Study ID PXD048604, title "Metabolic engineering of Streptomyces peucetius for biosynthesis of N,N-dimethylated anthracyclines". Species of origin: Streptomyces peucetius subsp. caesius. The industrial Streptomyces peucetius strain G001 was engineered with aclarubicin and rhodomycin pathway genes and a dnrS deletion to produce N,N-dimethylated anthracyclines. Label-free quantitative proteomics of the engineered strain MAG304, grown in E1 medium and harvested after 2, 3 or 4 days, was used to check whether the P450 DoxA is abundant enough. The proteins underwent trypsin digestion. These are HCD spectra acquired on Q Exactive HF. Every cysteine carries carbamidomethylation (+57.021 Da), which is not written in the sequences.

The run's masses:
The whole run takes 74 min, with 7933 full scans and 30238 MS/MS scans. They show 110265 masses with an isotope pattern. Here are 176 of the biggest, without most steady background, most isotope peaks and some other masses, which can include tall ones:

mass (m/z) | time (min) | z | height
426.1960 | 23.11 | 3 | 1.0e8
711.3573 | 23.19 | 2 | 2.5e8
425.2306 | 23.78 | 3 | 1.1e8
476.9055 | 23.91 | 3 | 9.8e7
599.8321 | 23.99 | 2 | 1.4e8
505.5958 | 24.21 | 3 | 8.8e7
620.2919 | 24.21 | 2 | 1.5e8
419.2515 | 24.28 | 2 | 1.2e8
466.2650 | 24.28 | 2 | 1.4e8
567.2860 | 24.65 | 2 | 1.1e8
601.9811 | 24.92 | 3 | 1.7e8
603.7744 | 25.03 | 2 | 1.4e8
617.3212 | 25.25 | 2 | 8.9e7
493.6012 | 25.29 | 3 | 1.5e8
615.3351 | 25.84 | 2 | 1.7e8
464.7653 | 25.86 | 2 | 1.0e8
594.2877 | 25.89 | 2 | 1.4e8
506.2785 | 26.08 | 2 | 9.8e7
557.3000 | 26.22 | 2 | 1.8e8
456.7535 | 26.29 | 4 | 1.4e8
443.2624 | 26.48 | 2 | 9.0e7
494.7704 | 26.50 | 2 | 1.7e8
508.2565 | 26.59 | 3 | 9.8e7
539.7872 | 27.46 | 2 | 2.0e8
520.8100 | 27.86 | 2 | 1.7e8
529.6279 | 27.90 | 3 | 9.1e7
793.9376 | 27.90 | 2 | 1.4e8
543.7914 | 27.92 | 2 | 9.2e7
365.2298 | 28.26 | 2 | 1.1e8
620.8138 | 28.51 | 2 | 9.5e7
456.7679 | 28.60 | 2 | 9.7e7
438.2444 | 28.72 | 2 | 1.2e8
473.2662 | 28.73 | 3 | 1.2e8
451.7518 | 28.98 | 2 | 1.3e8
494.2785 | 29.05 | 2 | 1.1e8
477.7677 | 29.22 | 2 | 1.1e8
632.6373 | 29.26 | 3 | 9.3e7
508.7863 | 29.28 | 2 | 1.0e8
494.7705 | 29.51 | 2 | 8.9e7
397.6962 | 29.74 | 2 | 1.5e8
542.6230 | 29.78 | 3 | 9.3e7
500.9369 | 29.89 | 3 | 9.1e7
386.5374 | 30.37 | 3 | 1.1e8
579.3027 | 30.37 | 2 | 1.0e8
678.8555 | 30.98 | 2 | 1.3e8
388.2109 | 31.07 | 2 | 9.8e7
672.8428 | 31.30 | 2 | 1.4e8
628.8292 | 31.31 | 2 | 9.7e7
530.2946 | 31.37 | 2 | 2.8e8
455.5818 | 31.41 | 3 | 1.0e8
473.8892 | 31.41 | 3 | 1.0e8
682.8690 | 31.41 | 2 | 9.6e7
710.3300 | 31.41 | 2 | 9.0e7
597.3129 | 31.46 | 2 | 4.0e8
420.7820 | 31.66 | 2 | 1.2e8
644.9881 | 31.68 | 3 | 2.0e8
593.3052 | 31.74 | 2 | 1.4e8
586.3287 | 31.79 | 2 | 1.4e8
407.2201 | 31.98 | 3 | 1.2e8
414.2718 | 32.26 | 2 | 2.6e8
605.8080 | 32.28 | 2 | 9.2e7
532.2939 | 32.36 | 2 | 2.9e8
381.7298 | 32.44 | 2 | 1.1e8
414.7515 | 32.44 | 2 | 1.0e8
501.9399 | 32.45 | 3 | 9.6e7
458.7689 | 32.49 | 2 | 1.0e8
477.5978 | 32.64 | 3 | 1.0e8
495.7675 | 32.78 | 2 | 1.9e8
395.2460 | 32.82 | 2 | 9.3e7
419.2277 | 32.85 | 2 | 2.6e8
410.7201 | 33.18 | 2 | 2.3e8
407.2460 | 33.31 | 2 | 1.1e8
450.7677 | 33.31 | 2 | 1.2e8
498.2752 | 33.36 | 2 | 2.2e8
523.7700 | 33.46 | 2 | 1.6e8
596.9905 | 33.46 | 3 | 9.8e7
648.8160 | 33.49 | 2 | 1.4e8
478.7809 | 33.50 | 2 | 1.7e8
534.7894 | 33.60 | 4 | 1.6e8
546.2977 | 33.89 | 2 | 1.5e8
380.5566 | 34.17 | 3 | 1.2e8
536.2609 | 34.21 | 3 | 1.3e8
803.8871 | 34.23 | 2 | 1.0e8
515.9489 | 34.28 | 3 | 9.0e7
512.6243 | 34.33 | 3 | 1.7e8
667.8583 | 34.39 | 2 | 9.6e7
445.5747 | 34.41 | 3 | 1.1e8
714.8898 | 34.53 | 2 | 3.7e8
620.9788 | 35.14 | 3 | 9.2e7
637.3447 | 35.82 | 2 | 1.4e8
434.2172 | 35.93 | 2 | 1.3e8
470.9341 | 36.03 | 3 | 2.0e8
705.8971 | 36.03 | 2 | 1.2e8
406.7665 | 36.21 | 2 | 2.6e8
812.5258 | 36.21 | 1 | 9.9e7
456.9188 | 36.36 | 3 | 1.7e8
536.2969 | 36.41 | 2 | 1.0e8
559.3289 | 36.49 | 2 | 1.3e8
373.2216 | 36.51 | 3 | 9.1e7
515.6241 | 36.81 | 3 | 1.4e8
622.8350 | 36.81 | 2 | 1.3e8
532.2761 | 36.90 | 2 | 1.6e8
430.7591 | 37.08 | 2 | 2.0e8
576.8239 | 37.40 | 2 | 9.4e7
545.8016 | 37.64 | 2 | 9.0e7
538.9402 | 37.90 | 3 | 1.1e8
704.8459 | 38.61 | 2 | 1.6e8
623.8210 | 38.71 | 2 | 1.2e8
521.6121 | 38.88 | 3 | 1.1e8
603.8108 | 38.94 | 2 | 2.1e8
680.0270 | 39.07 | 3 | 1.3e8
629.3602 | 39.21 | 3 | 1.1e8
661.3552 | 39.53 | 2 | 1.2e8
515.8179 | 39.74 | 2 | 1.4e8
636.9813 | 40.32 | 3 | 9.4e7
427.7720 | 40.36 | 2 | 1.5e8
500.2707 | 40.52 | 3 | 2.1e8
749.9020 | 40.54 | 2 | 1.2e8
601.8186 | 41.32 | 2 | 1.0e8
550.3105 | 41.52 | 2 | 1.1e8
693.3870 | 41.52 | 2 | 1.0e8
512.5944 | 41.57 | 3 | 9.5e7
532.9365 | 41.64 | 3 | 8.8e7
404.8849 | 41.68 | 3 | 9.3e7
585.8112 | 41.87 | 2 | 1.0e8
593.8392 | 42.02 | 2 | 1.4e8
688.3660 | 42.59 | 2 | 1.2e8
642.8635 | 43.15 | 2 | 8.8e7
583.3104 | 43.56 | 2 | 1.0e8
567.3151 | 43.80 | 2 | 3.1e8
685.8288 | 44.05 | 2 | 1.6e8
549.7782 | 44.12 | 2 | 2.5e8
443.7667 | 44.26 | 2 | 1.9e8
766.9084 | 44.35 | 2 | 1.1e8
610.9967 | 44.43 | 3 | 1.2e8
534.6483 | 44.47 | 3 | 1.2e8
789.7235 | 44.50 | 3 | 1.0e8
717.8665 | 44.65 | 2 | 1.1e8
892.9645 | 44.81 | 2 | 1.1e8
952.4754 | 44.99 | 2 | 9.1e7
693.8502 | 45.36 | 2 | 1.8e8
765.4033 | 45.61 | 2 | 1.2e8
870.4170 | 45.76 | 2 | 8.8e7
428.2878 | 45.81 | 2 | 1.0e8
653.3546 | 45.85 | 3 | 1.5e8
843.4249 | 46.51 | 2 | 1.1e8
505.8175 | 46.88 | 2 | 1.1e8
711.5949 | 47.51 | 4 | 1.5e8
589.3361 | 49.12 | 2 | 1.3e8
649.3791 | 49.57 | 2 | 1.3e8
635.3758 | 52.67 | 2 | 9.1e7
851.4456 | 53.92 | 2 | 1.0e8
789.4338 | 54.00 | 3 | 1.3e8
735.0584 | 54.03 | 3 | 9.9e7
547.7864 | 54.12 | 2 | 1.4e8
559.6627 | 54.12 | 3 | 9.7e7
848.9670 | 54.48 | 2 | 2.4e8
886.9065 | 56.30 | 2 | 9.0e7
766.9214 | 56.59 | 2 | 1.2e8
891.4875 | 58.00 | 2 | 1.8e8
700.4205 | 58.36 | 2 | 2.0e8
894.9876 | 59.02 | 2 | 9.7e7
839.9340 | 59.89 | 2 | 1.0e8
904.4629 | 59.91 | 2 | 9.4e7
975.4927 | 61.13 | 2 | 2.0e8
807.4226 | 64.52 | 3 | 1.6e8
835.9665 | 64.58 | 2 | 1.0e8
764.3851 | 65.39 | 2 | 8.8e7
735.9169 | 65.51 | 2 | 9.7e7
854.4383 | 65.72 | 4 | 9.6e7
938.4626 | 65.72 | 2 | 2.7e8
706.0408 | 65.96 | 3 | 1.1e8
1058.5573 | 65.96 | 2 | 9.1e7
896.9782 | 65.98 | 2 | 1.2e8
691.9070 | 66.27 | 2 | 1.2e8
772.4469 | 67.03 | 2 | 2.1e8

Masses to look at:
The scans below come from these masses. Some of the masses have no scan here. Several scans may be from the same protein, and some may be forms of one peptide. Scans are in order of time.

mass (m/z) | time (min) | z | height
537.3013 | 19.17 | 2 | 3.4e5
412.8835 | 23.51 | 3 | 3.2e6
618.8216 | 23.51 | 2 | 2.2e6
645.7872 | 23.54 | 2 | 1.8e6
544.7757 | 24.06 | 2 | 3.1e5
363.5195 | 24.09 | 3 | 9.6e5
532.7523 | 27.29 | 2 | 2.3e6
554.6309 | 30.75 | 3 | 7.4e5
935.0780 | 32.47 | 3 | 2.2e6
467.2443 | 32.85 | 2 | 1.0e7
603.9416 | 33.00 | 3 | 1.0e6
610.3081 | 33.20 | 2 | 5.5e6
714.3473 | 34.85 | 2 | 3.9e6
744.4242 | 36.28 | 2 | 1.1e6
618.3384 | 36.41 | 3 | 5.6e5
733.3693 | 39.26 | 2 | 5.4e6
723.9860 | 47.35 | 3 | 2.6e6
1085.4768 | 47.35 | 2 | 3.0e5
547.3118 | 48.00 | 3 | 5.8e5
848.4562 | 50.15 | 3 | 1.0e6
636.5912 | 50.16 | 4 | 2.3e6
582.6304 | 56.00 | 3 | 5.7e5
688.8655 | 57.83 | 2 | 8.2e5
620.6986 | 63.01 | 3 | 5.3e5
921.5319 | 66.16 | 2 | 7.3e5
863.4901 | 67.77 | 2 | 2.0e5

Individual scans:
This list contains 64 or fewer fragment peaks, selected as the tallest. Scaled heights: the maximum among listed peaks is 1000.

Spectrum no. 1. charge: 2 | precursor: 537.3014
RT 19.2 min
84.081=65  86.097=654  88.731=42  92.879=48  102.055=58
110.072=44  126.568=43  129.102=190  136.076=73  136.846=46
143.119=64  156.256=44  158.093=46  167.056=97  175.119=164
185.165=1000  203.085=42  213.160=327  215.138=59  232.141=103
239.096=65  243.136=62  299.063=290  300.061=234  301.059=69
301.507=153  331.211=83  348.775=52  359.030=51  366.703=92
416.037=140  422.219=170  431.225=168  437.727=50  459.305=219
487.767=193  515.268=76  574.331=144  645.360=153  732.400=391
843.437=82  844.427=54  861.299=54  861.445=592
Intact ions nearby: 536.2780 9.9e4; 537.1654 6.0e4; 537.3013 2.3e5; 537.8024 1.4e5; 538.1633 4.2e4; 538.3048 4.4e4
Suggested sequence: VIESADKVGR 95%
Peak assignments: y1 at 175.119; y2 at 232.141; y3 at 331.211; y4 at 459.305; y5 at 574.331; y7 at 732.400; y7²⁺ at 366.703; y8 at 861.445; y8²⁺ at 431.225; y9²⁺ at 487.767; b2 at 213.160; y1-NH3 at 158.093; y8-H2O at 843.437; y8-H2O²⁺ at 422.219; a2 at 185.165; int(IE-CO) at 215.138; int(IE) at 243.136; Imm-K-NH3 at 84.081; Imm-L/I at 86.097; Imm-E at 102.055

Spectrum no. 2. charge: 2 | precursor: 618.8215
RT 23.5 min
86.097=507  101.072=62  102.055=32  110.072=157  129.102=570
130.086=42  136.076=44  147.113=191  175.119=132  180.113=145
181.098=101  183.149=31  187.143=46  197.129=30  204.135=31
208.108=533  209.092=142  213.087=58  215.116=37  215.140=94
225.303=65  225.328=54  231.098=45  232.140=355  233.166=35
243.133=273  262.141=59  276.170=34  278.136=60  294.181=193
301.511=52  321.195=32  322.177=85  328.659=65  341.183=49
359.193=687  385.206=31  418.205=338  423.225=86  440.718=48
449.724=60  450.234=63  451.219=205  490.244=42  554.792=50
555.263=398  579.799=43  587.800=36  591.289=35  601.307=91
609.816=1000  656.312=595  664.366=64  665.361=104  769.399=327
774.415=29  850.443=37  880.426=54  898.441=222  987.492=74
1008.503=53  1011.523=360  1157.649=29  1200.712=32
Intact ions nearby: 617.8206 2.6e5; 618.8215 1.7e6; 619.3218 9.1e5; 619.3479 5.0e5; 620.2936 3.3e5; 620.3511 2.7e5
Suggested sequence: QPIEITHGEGR 99%
Peak assignments: y1 at 175.119; y2 at 232.140; y4 at 418.205; y5 at 555.263; y5²⁺ at 278.136; y6 at 656.312; y6²⁺ at 328.659; y7 at 769.399; y8 at 898.441; y8²⁺ at 449.724; y9 at 1011.523; y10²⁺ at 554.792; y2-NH3 at 215.116; y8-H2O at 880.426; y8-H2O²⁺ at 440.718; b2-H2O at 208.108; b2-NH3 at 209.092; b3-H2O at 321.195; b3-NH3 at 322.177; b4-H2O at 450.234; b4-NH3 at 451.219; b6-H2O at 664.366; b9-H2O at 987.492; a1 at 101.072; parent-H2O²⁺ at 609.816; int(IT-CO) at 187.143; int(IT-H2O) at 197.129; int(IT) at 215.140; int(IE) at 243.133; Imm-L/I at 86.097; Imm-E at 102.055; Imm-H at 110.072

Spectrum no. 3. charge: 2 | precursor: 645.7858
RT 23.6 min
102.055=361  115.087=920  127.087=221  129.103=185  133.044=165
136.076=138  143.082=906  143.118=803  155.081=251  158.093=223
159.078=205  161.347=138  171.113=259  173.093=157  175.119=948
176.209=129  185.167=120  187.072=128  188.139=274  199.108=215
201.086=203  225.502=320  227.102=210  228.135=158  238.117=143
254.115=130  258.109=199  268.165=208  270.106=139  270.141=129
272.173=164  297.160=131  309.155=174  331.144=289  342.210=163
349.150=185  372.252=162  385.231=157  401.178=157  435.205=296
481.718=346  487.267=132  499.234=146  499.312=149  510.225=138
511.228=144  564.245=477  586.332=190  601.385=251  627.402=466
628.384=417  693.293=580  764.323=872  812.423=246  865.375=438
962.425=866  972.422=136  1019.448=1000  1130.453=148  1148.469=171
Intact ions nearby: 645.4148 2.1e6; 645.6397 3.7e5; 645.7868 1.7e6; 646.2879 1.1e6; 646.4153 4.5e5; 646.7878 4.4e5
Suggested sequence: none found

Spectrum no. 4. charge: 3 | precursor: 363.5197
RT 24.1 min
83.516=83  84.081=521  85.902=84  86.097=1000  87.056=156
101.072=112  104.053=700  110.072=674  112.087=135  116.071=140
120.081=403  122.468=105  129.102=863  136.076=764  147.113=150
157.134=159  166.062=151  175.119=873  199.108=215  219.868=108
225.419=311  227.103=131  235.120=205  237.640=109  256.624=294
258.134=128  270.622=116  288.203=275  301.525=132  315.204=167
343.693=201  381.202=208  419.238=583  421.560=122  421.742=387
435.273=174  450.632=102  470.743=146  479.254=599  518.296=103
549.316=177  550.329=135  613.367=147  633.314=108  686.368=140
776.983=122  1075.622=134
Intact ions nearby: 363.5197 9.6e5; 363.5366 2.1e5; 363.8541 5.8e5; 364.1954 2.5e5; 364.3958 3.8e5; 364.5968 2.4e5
Suggested sequence: MDRHNFLR 99%
Peak assignments: y1 at 175.119; y2 at 288.203; y3 at 435.273; y4 at 549.316; y5 at 686.368; y5²⁺ at 343.693; y6²⁺ at 421.742; y7²⁺ at 479.254; b4²⁺ at 270.622; y7-NH3²⁺ at 470.743; Imm-L/I at 86.097; Imm-N at 87.056; Imm-M at 104.053; Imm-H at 110.072; Imm-R-NH3 at 112.087; Imm-F at 120.081

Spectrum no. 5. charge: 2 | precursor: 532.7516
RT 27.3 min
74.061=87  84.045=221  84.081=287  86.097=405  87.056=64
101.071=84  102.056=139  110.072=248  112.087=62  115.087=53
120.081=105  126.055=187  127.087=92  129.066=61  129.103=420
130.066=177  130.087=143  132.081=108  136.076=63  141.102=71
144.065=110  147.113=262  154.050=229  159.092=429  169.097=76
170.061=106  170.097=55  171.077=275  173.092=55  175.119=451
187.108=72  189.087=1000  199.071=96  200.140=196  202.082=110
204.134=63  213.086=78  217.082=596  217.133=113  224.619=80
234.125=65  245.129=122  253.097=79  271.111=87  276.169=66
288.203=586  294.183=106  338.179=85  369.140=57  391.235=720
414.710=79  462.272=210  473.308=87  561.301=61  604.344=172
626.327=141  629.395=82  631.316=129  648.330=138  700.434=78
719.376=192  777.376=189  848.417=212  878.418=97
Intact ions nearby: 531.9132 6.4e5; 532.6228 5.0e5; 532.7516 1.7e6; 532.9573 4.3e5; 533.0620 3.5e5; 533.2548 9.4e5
Suggested sequence: SEEDAAAPFK 99%
Peak assignments: y1 at 147.113; y2 at 294.183; y3 at 391.235; y4 at 462.272; y6 at 604.344; y7 at 719.376; y8 at 848.417; b2 at 217.082; y1-H2O at 129.103; y1-NH3 at 130.087; y2-H2O at 276.169; b2-H2O at 199.071; a2 at 189.087; Imm-E-H2O at 84.045; Imm-K-NH3 at 84.081; Imm-E at 102.056; Imm-F at 120.081

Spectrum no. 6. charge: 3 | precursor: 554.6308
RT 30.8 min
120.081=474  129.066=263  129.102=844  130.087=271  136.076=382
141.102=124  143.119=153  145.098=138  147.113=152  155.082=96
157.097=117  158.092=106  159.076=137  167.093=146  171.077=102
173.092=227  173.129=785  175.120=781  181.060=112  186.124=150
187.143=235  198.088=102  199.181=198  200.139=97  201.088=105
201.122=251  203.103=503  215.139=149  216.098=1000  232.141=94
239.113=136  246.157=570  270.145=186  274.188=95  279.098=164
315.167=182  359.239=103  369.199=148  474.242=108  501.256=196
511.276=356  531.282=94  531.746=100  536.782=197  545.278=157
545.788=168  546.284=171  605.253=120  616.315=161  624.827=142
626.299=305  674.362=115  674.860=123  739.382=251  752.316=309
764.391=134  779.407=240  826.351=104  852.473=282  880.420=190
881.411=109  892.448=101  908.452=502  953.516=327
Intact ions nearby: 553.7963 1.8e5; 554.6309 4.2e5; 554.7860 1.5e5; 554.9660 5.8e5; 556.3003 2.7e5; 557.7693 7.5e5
Suggested sequence: unidentified

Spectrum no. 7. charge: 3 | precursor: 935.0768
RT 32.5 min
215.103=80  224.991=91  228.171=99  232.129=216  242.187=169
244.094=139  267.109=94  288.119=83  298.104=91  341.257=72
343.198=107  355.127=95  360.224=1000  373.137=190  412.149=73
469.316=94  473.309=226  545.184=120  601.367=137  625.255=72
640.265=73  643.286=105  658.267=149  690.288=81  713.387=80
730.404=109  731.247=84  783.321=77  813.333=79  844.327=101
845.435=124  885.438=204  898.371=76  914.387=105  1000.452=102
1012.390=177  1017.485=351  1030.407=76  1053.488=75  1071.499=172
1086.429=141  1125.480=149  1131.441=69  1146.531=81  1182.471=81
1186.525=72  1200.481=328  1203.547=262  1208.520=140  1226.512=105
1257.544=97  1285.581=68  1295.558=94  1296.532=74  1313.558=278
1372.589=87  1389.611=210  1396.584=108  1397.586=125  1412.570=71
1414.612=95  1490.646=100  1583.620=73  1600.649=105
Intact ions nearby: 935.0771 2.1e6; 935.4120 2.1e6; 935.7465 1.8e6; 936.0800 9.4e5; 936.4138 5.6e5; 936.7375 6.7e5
Suggested sequence: STDGSVEHTGDNLTGEGEGDDEQIKVN 99%
Peak assignments: y2 at 232.129; y3 at 360.224; y4 at 473.309; y5 at 601.367; y6 at 730.404; y7 at 845.435; y9 at 1017.485; y10 at 1146.531; y11 at 1203.547; y13 at 1389.611; y14 at 1490.646; b8 at 813.333; b9 at 914.387; b11 at 1086.429; b12 at 1200.481; b13 at 1313.558; b14 at 1414.612; b16 at 1600.649; y2-NH3 at 215.103; y3-NH3 at 343.198; y6-NH3 at 713.387; y9-NH3 at 1000.452; y11-NH3 at 1186.525; y13-NH3 at 1372.589; b7-H2O at 658.267; b12-H2O at 1182.471; b13-H2O at 1295.558; b13-NH3 at 1296.532; b14-H2O at 1396.584; b14-NH3 at 1397.586; b16-NH3 at 1583.620; int(KV) at 228.171; int(IK) at 242.187; int(GEG) at 244.094; int(EH) at 267.109; int(TGE) at 288.119; int(IKV) at 341.257; int(DEQ-H2O) at 355.127; int(DEQ) at 373.137; int(QIKV) at 469.316

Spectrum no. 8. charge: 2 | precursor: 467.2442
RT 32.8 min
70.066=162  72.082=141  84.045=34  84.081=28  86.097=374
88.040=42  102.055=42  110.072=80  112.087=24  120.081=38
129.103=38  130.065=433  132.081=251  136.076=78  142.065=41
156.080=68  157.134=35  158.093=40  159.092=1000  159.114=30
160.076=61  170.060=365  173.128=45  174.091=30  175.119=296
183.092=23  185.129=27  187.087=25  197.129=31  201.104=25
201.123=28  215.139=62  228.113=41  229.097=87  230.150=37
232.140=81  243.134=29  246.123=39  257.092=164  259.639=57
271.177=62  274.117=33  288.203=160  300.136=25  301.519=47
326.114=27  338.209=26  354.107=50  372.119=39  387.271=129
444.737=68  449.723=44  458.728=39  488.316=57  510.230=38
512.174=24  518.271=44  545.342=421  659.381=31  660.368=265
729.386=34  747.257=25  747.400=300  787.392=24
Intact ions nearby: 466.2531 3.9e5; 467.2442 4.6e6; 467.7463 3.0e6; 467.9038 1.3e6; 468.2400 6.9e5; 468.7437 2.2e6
Suggested sequence: WSDGTVLR 99%
Peak assignments: y1 at 175.119; y2 at 288.203; y3 at 387.271; y4 at 488.316; y5 at 545.342; y6 at 660.368; y7 at 747.400; b2 at 274.117; y1-NH3 at 158.093; y2-NH3 at 271.177; y7-H2O at 729.386; a2 at 246.123; parent-NH3²⁺ at 458.728; int(TV-CO) at 173.128; int(TV) at 201.123; Imm-V at 72.082; Imm-L/I at 86.097; Imm-D at 88.040; Imm-R-NH3 at 112.087; Imm-W at 159.092

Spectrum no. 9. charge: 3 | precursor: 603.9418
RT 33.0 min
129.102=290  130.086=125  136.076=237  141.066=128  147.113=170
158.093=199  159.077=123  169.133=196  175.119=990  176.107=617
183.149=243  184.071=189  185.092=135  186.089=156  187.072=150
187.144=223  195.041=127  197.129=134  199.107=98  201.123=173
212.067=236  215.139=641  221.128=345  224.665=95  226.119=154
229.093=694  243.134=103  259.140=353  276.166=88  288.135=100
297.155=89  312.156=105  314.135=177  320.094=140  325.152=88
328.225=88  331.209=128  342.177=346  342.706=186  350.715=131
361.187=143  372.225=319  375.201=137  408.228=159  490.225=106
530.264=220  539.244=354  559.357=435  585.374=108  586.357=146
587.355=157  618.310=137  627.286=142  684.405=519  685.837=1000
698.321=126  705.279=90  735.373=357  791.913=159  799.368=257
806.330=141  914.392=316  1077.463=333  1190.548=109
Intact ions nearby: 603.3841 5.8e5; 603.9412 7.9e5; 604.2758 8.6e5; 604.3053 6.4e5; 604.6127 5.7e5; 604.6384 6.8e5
Suggested sequence: FTGEGGALYDTAHDAER 99%
Peak assignments: y1 at 175.119; y3 at 375.201; y4 at 490.225; y5 at 627.286; y6 at 698.321; y7 at 799.368; y8 at 914.392; y9 at 1077.463; y10 at 1190.548; y1-NH3 at 158.093; b3-H2O at 288.135; a2 at 221.128; int(GGA) at 186.089; Imm-Y at 136.076

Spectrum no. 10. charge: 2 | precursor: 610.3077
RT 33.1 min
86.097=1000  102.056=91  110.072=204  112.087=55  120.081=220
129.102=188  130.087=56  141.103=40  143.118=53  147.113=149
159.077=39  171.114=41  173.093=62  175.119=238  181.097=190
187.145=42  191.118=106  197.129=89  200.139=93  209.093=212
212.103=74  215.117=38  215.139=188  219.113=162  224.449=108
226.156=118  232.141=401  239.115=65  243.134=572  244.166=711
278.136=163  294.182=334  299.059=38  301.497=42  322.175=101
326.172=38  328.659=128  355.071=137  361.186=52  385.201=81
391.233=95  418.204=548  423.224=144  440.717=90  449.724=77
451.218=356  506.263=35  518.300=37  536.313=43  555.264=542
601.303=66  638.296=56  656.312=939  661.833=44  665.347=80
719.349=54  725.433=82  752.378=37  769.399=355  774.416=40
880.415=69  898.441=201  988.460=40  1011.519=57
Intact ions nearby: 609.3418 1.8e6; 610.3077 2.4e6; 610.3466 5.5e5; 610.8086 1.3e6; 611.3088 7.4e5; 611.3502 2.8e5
Against scan 2, this peptide measures about 17.03 Da lighter. Recurring here: that scan's y5, y5²⁺, y6, y6²⁺, y7, y8, y8²⁺ and y9.
Suggested sequence: (pyro)-QPIEITHGEGR 99%
Peak assignments: y1 at 175.119; y2 at 232.141; y3 at 361.186; y4 at 418.204; y5 at 555.264; y5²⁺ at 278.136; y6 at 656.312; y6²⁺ at 328.659; y7 at 769.399; y7²⁺ at 385.201; y8 at 898.441; y8²⁺ at 449.724; y9 at 1011.519; y9²⁺ at 506.263; b2 at 209.093; b3 at 322.175; b4 at 451.218; b6 at 665.347; b9 at 988.460; y2-NH3 at 215.117; y6-H2O at 638.296; y7-NH3 at 752.378; y8-H2O at 880.415; y8-H2O²⁺ at 440.717; a2 at 181.097; a3 at 294.182; a4 at 423.224; parent-H2O²⁺ at 601.303; int(IT-CO) at 187.145; int(IT-H2O) at 197.129; int(IT) at 215.139; int(TH) at 239.115; int(IE) at 243.134; Imm-L/I at 86.097; Imm-E at 102.056; Imm-H at 110.072; Imm-R-NH3 at 112.087

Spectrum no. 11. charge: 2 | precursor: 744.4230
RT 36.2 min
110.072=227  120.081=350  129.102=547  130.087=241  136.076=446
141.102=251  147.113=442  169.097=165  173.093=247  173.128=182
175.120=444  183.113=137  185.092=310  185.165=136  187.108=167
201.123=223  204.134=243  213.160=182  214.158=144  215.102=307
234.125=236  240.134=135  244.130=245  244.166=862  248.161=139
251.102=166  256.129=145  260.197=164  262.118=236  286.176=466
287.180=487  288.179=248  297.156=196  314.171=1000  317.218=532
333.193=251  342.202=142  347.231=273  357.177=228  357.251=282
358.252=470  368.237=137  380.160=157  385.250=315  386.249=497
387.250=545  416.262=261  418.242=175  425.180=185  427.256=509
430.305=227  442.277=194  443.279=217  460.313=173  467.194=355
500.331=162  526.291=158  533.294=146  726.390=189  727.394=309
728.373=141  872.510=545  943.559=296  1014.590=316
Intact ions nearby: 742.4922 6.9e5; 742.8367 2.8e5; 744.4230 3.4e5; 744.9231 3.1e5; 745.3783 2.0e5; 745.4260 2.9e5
Suggested sequence: VTTTAAAPDTVLVTK 99%
Peak assignments: y1 at 147.113; y2 at 248.161; y3 at 347.231; y4 at 460.313; y8 at 872.510; y9 at 943.559; y10 at 1014.590; b2 at 201.123; y1-H2O at 129.102; y1-NH3 at 130.087; y4-NH3 at 443.279; b2-H2O at 183.113; a2 at 173.128

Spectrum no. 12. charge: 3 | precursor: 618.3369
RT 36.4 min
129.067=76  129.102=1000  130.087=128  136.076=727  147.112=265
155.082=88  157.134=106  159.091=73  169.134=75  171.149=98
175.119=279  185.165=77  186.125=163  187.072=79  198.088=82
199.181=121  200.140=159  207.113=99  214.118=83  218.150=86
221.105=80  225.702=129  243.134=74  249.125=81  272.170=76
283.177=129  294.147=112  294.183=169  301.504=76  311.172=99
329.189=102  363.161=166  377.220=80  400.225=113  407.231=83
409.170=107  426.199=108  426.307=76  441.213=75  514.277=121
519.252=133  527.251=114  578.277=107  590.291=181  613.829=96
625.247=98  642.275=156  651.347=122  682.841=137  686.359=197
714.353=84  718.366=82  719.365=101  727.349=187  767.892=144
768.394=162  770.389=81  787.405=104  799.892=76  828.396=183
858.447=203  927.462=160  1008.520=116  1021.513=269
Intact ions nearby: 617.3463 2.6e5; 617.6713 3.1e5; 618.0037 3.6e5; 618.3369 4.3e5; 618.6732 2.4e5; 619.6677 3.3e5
Suggested sequence: LAKLEAEGLVTHATEGGR at M+1 90%
Peak assignments: y1 at 175.119; y5 at 519.252; y6 at 590.291; y7 at 727.349; y8 at 828.396; y9 at 927.462; y15²⁺ at 770.389; b4 at 426.307; a2 at 157.134

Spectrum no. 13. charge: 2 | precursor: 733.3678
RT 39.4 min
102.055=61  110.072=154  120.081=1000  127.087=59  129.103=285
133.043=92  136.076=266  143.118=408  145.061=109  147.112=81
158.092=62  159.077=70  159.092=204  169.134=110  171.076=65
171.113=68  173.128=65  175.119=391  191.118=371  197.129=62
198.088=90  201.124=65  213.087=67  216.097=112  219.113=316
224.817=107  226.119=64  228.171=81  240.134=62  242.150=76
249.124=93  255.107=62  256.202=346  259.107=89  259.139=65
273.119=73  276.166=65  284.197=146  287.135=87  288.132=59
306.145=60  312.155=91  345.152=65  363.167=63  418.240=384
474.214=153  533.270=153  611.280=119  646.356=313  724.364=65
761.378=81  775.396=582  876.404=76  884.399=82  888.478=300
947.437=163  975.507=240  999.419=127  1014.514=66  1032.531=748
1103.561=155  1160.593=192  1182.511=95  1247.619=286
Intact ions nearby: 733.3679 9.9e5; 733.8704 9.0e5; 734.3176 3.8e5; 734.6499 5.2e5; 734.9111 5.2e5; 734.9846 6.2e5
Suggested sequence: FASGAGSIELDAATR 99%
Peak assignments: y1 at 175.119; y2 at 276.166; y4 at 418.240; y5 at 533.270; y6 at 646.356; y7 at 775.396; y8 at 888.478; y9 at 975.507; y10 at 1032.531; y11 at 1103.561; y12 at 1160.593; y13 at 1247.619; b2 at 219.113; b3 at 306.145; b4 at 363.167; y1-NH3 at 158.092; y2-NH3 at 259.139; y10-H2O at 1014.514; b3-H2O at 288.132; b4-H2O at 345.152; a2 at 191.118; parent-H2O²⁺ at 724.364; int(SG) at 145.061; int(AS) at 159.077; int(SI-CO) at 173.128; int(ASG-H2O) at 198.088; int(SI) at 201.124; int(ASG) at 216.097; int(SGAG) at 273.119; int(ASGA) at 287.135; Imm-E at 102.055; Imm-F at 120.081

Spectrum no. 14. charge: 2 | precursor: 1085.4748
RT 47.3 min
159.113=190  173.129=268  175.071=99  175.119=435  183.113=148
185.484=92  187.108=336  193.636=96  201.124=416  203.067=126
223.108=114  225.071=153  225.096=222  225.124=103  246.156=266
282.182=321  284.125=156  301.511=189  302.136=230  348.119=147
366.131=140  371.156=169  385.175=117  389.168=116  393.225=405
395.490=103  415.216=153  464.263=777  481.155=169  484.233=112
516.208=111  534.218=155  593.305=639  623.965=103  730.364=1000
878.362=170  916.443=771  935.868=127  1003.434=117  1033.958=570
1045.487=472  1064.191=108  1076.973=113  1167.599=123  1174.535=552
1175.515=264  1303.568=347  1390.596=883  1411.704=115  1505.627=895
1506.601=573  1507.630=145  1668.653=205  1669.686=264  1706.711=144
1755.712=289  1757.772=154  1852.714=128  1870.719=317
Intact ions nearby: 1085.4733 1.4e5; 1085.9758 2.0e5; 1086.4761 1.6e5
Suggested sequence: ISVDSYDSEEEWHEAFAR 99%
Peak assignments: y1 at 175.119; y2 at 246.156; y3 at 393.225; y4 at 464.263; y5 at 593.305; y6 at 730.364; y7 at 916.443; y8 at 1045.487; y9 at 1174.535; y10 at 1303.568; y11 at 1390.596; y12 at 1505.627; y14 at 1755.712; y14²⁺ at 878.362; y15²⁺ at 935.868; b2 at 201.124; b4 at 415.216; y15-H2O at 1852.714; b2-H2O at 183.113; b3-H2O at 282.182; b5-H2O at 484.233; a2 at 173.129; parent-NH3²⁺ at 1076.973; int(SV-CO) at 159.113; int(DS-CO) at 175.071; int(SV) at 187.108; int(DS) at 203.067; int(SVD-H2O) at 284.125; int(SVD) at 302.136; int(DSY-H2O) at 348.119; int(DSY) at 366.131; int(SVDS) at 389.168; int(DSYD) at 481.155

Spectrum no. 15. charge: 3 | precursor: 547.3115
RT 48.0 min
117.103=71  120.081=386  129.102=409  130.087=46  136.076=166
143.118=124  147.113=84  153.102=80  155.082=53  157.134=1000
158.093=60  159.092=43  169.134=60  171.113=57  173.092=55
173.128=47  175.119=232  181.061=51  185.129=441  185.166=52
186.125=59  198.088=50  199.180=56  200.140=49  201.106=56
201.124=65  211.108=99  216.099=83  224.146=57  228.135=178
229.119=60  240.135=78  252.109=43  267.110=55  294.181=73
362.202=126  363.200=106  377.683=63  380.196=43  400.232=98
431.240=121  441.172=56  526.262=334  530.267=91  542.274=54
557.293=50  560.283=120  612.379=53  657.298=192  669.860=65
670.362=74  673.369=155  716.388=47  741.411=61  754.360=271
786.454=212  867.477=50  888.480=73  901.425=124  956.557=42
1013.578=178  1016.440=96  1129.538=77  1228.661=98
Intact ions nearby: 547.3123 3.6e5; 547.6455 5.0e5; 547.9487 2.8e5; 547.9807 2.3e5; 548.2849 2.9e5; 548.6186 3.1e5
Suggested sequence: AIVQSQGGILLEHFK 99%
Peak assignments: y1 at 147.113; y2 at 294.181; y3 at 431.240; y4 at 560.283; y5 at 673.369; y6 at 786.454; y8 at 956.557; y9 at 1013.578; y11 at 1228.661; b2 at 185.129; y1-H2O at 129.102; y1-NH3 at 130.087; y4-H2O at 542.274; y12-H2O²⁺ at 669.860; a2 at 157.134; int(GI-CO) at 143.118; int(GI) at 171.113; int(QS-H2O) at 198.088; int(VQ-CO) at 200.140; int(QS) at 216.099; int(VQ) at 228.135; int(EH) at 267.110; int(LEH) at 380.196; Imm-F at 120.081; y12-H2O²⁺ iso1 at 670.362

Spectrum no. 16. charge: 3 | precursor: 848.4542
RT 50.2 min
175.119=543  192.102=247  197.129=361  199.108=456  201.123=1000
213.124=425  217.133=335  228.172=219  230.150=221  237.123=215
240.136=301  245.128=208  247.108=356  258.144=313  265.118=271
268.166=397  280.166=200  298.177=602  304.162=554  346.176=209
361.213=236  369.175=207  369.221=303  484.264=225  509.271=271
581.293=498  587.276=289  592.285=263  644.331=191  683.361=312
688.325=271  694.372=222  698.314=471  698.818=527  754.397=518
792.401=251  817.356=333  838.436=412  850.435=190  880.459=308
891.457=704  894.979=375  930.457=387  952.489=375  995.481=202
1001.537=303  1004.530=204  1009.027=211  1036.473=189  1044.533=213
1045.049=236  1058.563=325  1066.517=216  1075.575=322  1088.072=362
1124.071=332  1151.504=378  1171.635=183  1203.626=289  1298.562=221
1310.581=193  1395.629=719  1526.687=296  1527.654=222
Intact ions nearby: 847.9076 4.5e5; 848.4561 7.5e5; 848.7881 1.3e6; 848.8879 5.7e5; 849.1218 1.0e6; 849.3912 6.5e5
Suggested sequence: TPVASALDLGTGSGIQALHAAQHATR 99%
Peak assignments: y1 at 175.119; y4 at 484.264; y6 at 683.361; y7 at 754.397; y8 at 891.457; y9 at 1004.530; y10 at 1075.575; y11 at 1203.626; y17²⁺ at 838.436; y18²⁺ at 894.979; y19²⁺ at 952.489; y20²⁺ at 1009.027; y22²⁺ at 1088.072; b2 at 199.108; b3 at 298.177; y10-NH3 at 1058.563; b3-H2O at 280.166; b6-H2O at 509.271; int(VAS-H2O) at 240.136; int(VAS) at 258.144; int(PVA) at 268.166
Probably co-isolated: SLVPFDDETVCASVR/2 at m/z 847.91, with b2 at 201.123; y5 at 592.285; y7 at 792.401; y9 at 1036.473; y10 at 1151.504; y11 at 1298.562; y12 at 1395.629

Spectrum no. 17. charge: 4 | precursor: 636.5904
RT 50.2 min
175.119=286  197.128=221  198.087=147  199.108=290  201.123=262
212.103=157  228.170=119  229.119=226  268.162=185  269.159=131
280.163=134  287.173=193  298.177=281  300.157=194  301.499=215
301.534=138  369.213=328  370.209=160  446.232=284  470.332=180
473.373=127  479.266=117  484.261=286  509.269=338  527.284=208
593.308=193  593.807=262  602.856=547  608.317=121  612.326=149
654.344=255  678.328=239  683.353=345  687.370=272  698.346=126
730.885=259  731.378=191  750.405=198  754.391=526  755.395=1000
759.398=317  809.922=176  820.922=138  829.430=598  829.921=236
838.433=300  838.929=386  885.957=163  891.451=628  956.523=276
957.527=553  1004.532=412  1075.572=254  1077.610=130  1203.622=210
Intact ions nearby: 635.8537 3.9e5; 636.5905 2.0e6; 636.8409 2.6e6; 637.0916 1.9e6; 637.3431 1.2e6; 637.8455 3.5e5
The same neutral mass as scan 16, at another charge and at about the same time. Recurring here: scan 16's y4, y6, y7, y8, y9, y10, y11 and y17²⁺.
Suggested sequence: TPVASALDLGTGSGIQALHAAQHATR 99%
Peak assignments: y1 at 175.119; y4 at 484.261; y5 at 612.326; y6 at 683.353; y7 at 754.391; y8 at 891.451; y8²⁺ at 446.232; y9 at 1004.532; y10 at 1075.572; y11 at 1203.622; y13²⁺ at 687.370; y14²⁺ at 730.885; y15²⁺ at 759.398; y16²⁺ at 809.922; y17²⁺ at 838.433; b2 at 199.108; b3 at 298.177; b4 at 369.213; b6 at 527.284; b8 at 755.395; y11-H2O²⁺ at 593.308; y11-NH3²⁺ at 593.807; y15-H2O²⁺ at 750.405; y17-H2O²⁺ at 829.430; y17-NH3²⁺ at 829.921; y18-H2O²⁺ at 885.957; b3-H2O at 280.163; b6-H2O at 509.269; b21-H2O²⁺ at 957.527; int(PV) at 197.128; int(LD-CO) at 201.123; int(LD) at 229.119; int(PVA) at 268.162; int(ALD) at 300.157; int(GIQA) at 370.209; y17²⁺ iso1 at 838.929

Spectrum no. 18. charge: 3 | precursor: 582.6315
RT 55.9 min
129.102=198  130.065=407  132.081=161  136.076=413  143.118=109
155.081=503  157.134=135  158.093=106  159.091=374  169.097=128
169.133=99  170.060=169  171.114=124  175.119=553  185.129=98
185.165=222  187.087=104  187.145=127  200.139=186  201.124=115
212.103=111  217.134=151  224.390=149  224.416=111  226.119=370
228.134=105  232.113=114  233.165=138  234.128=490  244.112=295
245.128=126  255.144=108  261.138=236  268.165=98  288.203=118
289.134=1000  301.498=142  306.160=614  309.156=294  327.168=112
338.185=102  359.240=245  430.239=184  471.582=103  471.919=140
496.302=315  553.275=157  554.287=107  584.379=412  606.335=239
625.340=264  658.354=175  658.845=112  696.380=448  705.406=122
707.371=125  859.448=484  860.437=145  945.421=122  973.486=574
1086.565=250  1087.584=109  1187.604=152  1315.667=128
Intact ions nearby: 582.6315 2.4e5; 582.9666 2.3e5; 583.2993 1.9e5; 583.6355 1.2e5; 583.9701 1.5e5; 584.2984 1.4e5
Suggested sequence: WFPGATLNYAEHALR 99%
Peak assignments: y1 at 175.119; y2 at 288.203; y3 at 359.240; y4 at 496.302; y5 at 625.340; y6 at 696.380; y7 at 859.448; y8 at 973.486; y9 at 1086.565; y10 at 1187.604; y12 at 1315.667; y12²⁺ at 658.354; y13³⁺ at 471.582; y1-NH3 at 158.093; a2 at 306.160; int(PGA) at 226.119; int(PGAT) at 327.168; Imm-Y at 136.076; Imm-W at 159.091; y13³⁺ iso1 at 471.919

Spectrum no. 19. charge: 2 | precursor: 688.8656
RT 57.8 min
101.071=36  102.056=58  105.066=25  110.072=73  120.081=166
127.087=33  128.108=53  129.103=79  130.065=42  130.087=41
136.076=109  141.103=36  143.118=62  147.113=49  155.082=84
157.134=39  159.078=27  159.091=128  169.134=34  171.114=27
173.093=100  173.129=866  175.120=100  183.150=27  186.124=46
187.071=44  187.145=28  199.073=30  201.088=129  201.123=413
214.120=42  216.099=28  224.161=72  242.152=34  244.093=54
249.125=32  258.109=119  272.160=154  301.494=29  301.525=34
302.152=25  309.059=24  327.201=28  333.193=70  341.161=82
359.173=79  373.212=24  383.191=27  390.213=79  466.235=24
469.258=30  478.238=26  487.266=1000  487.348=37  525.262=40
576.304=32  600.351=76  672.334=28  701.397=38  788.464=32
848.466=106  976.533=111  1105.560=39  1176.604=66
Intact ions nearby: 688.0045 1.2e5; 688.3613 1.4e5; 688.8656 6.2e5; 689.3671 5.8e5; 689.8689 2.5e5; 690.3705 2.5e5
Suggested sequence: SIAEGAFTIPGWK 99%
Peak assignments: y1 at 147.113; y2 at 333.193; y3 at 390.213; y4 at 487.266; y5 at 600.351; y6 at 701.397; y7 at 848.466; y9 at 976.533; y10 at 1105.560; y11 at 1176.604; b2 at 201.123; b3 at 272.160; y1-H2O at 129.103; y1-NH3 at 130.087; y4-H2O at 469.258; b4-H2O at 383.191; a2 at 173.129; int(PG-CO) at 127.087; int(PG) at 155.082; int(EG-CO) at 159.078; int(AE-CO) at 173.093; int(EG) at 187.071; int(AE) at 201.088; int(FT) at 249.125; int(AEG) at 258.109; int(PGW) at 341.161; Imm-E at 102.056; Imm-F at 120.081; Imm-W at 159.091

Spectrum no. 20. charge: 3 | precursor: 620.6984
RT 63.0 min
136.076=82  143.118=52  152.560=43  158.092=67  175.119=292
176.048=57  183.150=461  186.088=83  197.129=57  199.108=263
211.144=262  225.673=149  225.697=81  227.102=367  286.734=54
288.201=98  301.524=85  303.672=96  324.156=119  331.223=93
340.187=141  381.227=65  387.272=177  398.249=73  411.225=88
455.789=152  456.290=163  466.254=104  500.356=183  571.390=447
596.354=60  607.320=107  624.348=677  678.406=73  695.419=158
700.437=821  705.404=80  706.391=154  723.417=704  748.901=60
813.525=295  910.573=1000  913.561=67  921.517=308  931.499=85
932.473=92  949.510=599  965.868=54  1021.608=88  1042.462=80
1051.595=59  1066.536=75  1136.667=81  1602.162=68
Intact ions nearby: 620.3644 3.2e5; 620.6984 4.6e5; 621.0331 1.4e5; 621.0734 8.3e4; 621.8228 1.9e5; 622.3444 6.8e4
Suggested sequence: QLRPEVPEPLEALVLR at M+1 99%
Peak assignments: y1 at 175.119; y2 at 288.201; y3 at 387.272; y4 at 500.356; y5 at 571.390; y6 at 700.437; y7 at 813.525; y8 at 910.573; y8²⁺ at 455.789; y10 at 1136.667; b3 at 398.249; b5 at 624.348; b6 at 723.417; b8 at 949.510; y1-NH3 at 158.092; y9-H2O at 1021.608; b3-NH3 at 381.227; b5-NH3 at 607.320; b5-H2O²⁺ at 303.672; b6-H2O at 705.404; b6-NH3 at 706.391; b8-H2O at 931.499; b8-NH3 at 932.473; b8-H2O²⁺ at 466.254; a5 at 596.354; a6 at 695.419; a8 at 921.517; int(PL-CO) at 183.150; int(VP) at 197.129; int(PE-CO) at 199.108; int(PL) at 211.144; int(PE) at 227.102; int(PEP) at 324.156; int(EPL) at 340.187; int(PLEA) at 411.225; y8²⁺ iso1 at 456.290

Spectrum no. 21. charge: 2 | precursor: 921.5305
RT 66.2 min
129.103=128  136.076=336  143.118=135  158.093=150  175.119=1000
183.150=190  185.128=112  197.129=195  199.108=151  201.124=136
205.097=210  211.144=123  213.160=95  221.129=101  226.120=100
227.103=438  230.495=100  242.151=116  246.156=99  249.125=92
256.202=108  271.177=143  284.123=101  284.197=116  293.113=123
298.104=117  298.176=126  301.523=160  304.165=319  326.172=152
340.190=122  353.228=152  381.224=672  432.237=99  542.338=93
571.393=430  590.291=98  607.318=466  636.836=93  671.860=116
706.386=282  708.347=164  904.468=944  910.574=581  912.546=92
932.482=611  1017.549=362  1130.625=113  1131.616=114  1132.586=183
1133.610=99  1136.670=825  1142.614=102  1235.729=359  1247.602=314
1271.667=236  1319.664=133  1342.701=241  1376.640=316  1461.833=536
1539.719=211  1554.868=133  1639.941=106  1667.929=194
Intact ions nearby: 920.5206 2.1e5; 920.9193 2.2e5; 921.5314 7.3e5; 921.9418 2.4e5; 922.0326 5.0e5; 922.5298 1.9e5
Suggested sequence: (pyro)-QLRPEVPEPLEALVLR 99%
Peak assignments: y1 at 175.119; y5 at 571.393; y8 at 910.574; y10 at 1136.670; y11 at 1235.729; y13 at 1461.833; b3 at 381.224; b5 at 607.318; b6 at 706.386; b8 at 932.482; b10 at 1142.614; b11 at 1271.667; b12 at 1342.701; b12²⁺ at 671.860; b14 at 1554.868; b15 at 1667.929; y1-NH3 at 158.093; y2-NH3 at 271.177; b5-NH3 at 590.291; a2 at 197.129; a3 at 353.228; a15 at 1639.941; int(PL-CO) at 183.150; int(AL) at 185.128; int(PE-CO) at 199.108; int(PL) at 211.144; int(LV) at 213.160; int(PE) at 227.103; int(ALV) at 284.197; int(PEV) at 326.172; int(EPL) at 340.190
Probably co-isolated: FGVYEDDLPVFEWAR/2 at m/z 921.94, with b2 at 205.097; y2 at 246.156; b3 at 304.165; y3 at 432.237; y5 at 708.347; y7 at 904.468; y8 at 1017.549; y9 at 1132.586; y10 at 1247.602; y11 at 1376.640; y12 at 1539.719

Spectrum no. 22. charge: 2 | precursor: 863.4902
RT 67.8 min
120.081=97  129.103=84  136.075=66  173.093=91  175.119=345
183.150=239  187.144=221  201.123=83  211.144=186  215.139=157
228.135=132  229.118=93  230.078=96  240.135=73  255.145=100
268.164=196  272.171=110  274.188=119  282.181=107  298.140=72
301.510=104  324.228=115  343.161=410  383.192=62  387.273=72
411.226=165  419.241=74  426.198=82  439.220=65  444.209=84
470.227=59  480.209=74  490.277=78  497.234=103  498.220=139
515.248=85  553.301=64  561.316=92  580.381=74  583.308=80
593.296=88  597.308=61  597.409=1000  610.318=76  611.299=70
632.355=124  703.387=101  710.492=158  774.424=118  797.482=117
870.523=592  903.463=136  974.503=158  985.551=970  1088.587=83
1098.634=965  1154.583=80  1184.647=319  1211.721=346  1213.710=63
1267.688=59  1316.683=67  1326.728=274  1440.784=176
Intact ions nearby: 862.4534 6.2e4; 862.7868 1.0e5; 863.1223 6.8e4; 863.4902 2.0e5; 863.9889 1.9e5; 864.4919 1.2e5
Suggested sequence: ATLNDLLDCIPLLVR 90%
Peak assignments: y1 at 175.119; y2 at 274.188; y3 at 387.273; y5 at 597.409; y6 at 710.492; y7 at 870.523; y8 at 985.551; y9 at 1098.634; y10 at 1211.721; y12 at 1440.784; b2 at 173.093; b5 at 515.248; y5-NH3 at 580.381; b3-H2O at 268.164; b4-NH3 at 383.192; b5-H2O at 497.234; b5-NH3 at 498.220; b6-H2O at 610.318; b6-NH3 at 611.299; int(IP-CO) at 183.150; int(TL-CO) at 187.144; int(DL-CO) at 201.123; int(IP) at 211.144; int(TL) at 215.139; int(LN) at 228.135; int(DL) at 229.118; int(ND) at 230.078; int(IPL) at 324.228; int(LND) at 343.161; int(TLND) at 444.209

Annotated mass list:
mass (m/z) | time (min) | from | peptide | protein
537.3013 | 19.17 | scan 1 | VIESADKVGR | -
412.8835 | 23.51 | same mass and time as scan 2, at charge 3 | QPIEITHGEGR | -
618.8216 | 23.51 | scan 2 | QPIEITHGEGR | -
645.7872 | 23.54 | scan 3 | unlabelled | -
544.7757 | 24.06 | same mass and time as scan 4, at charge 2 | MDRHNFLR | -
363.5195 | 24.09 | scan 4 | MDRHNFLR | -
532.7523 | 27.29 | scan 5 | SEEDAAAPFK | -
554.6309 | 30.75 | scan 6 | unlabelled | -
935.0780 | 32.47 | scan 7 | STDGSVEHTGDNLTGEGEGDDEQIKVN | -
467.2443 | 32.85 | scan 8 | WSDGTVLR | -
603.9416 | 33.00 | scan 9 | FTGEGGALYDTAHDAER | -
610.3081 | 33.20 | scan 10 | (pyro)-QPIEITHGEGR | -
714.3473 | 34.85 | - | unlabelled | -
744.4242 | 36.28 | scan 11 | VTTTAAAPDTVLVTK | -
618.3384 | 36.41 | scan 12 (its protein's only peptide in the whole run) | LAKLEAEGLVTHATEGGR at M+1 | Helix-turn-helix transcriptional regulator (A0ABY6IBI7) (rests on one peptide)
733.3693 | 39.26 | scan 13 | FASGAGSIELDAATR | -
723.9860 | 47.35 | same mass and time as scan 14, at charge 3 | ISVDSYDSEEEWHEAFAR | -
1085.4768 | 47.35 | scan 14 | ISVDSYDSEEEWHEAFAR | -
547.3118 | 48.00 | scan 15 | AIVQSQGGILLEHFK | Acetoacetate--CoA ligase (A0ABY6I2K2)
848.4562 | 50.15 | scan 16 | TPVASALDLGTGSGIQALHAAQHATR | -
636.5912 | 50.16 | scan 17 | TPVASALDLGTGSGIQALHAAQHATR | -
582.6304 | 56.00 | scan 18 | WFPGATLNYAEHALR | Acetoacetate--CoA ligase (A0ABY6I2K2)
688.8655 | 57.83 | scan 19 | SIAEGAFTIPGWK | -
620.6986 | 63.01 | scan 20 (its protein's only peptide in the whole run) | QLRPEVPEPLEALVLR at M+1 | non-specific serine/threonine protein kinase (A0ABY6I999) (rests on one peptide)
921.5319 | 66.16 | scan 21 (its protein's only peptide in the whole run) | (pyro)-QLRPEVPEPLEALVLR | non-specific serine/threonine protein kinase (A0ABY6I999) (rests on one peptide)
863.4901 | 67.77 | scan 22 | ATLNDLLDCIPLLVR | -

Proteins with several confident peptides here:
- Scans 15 and 18: 2 peptides of Acetoacetate--CoA ligase (OGH68_05660, A0ABY6I2K2). These scans cover residues 86-100 and 284-298 of its 673 residues.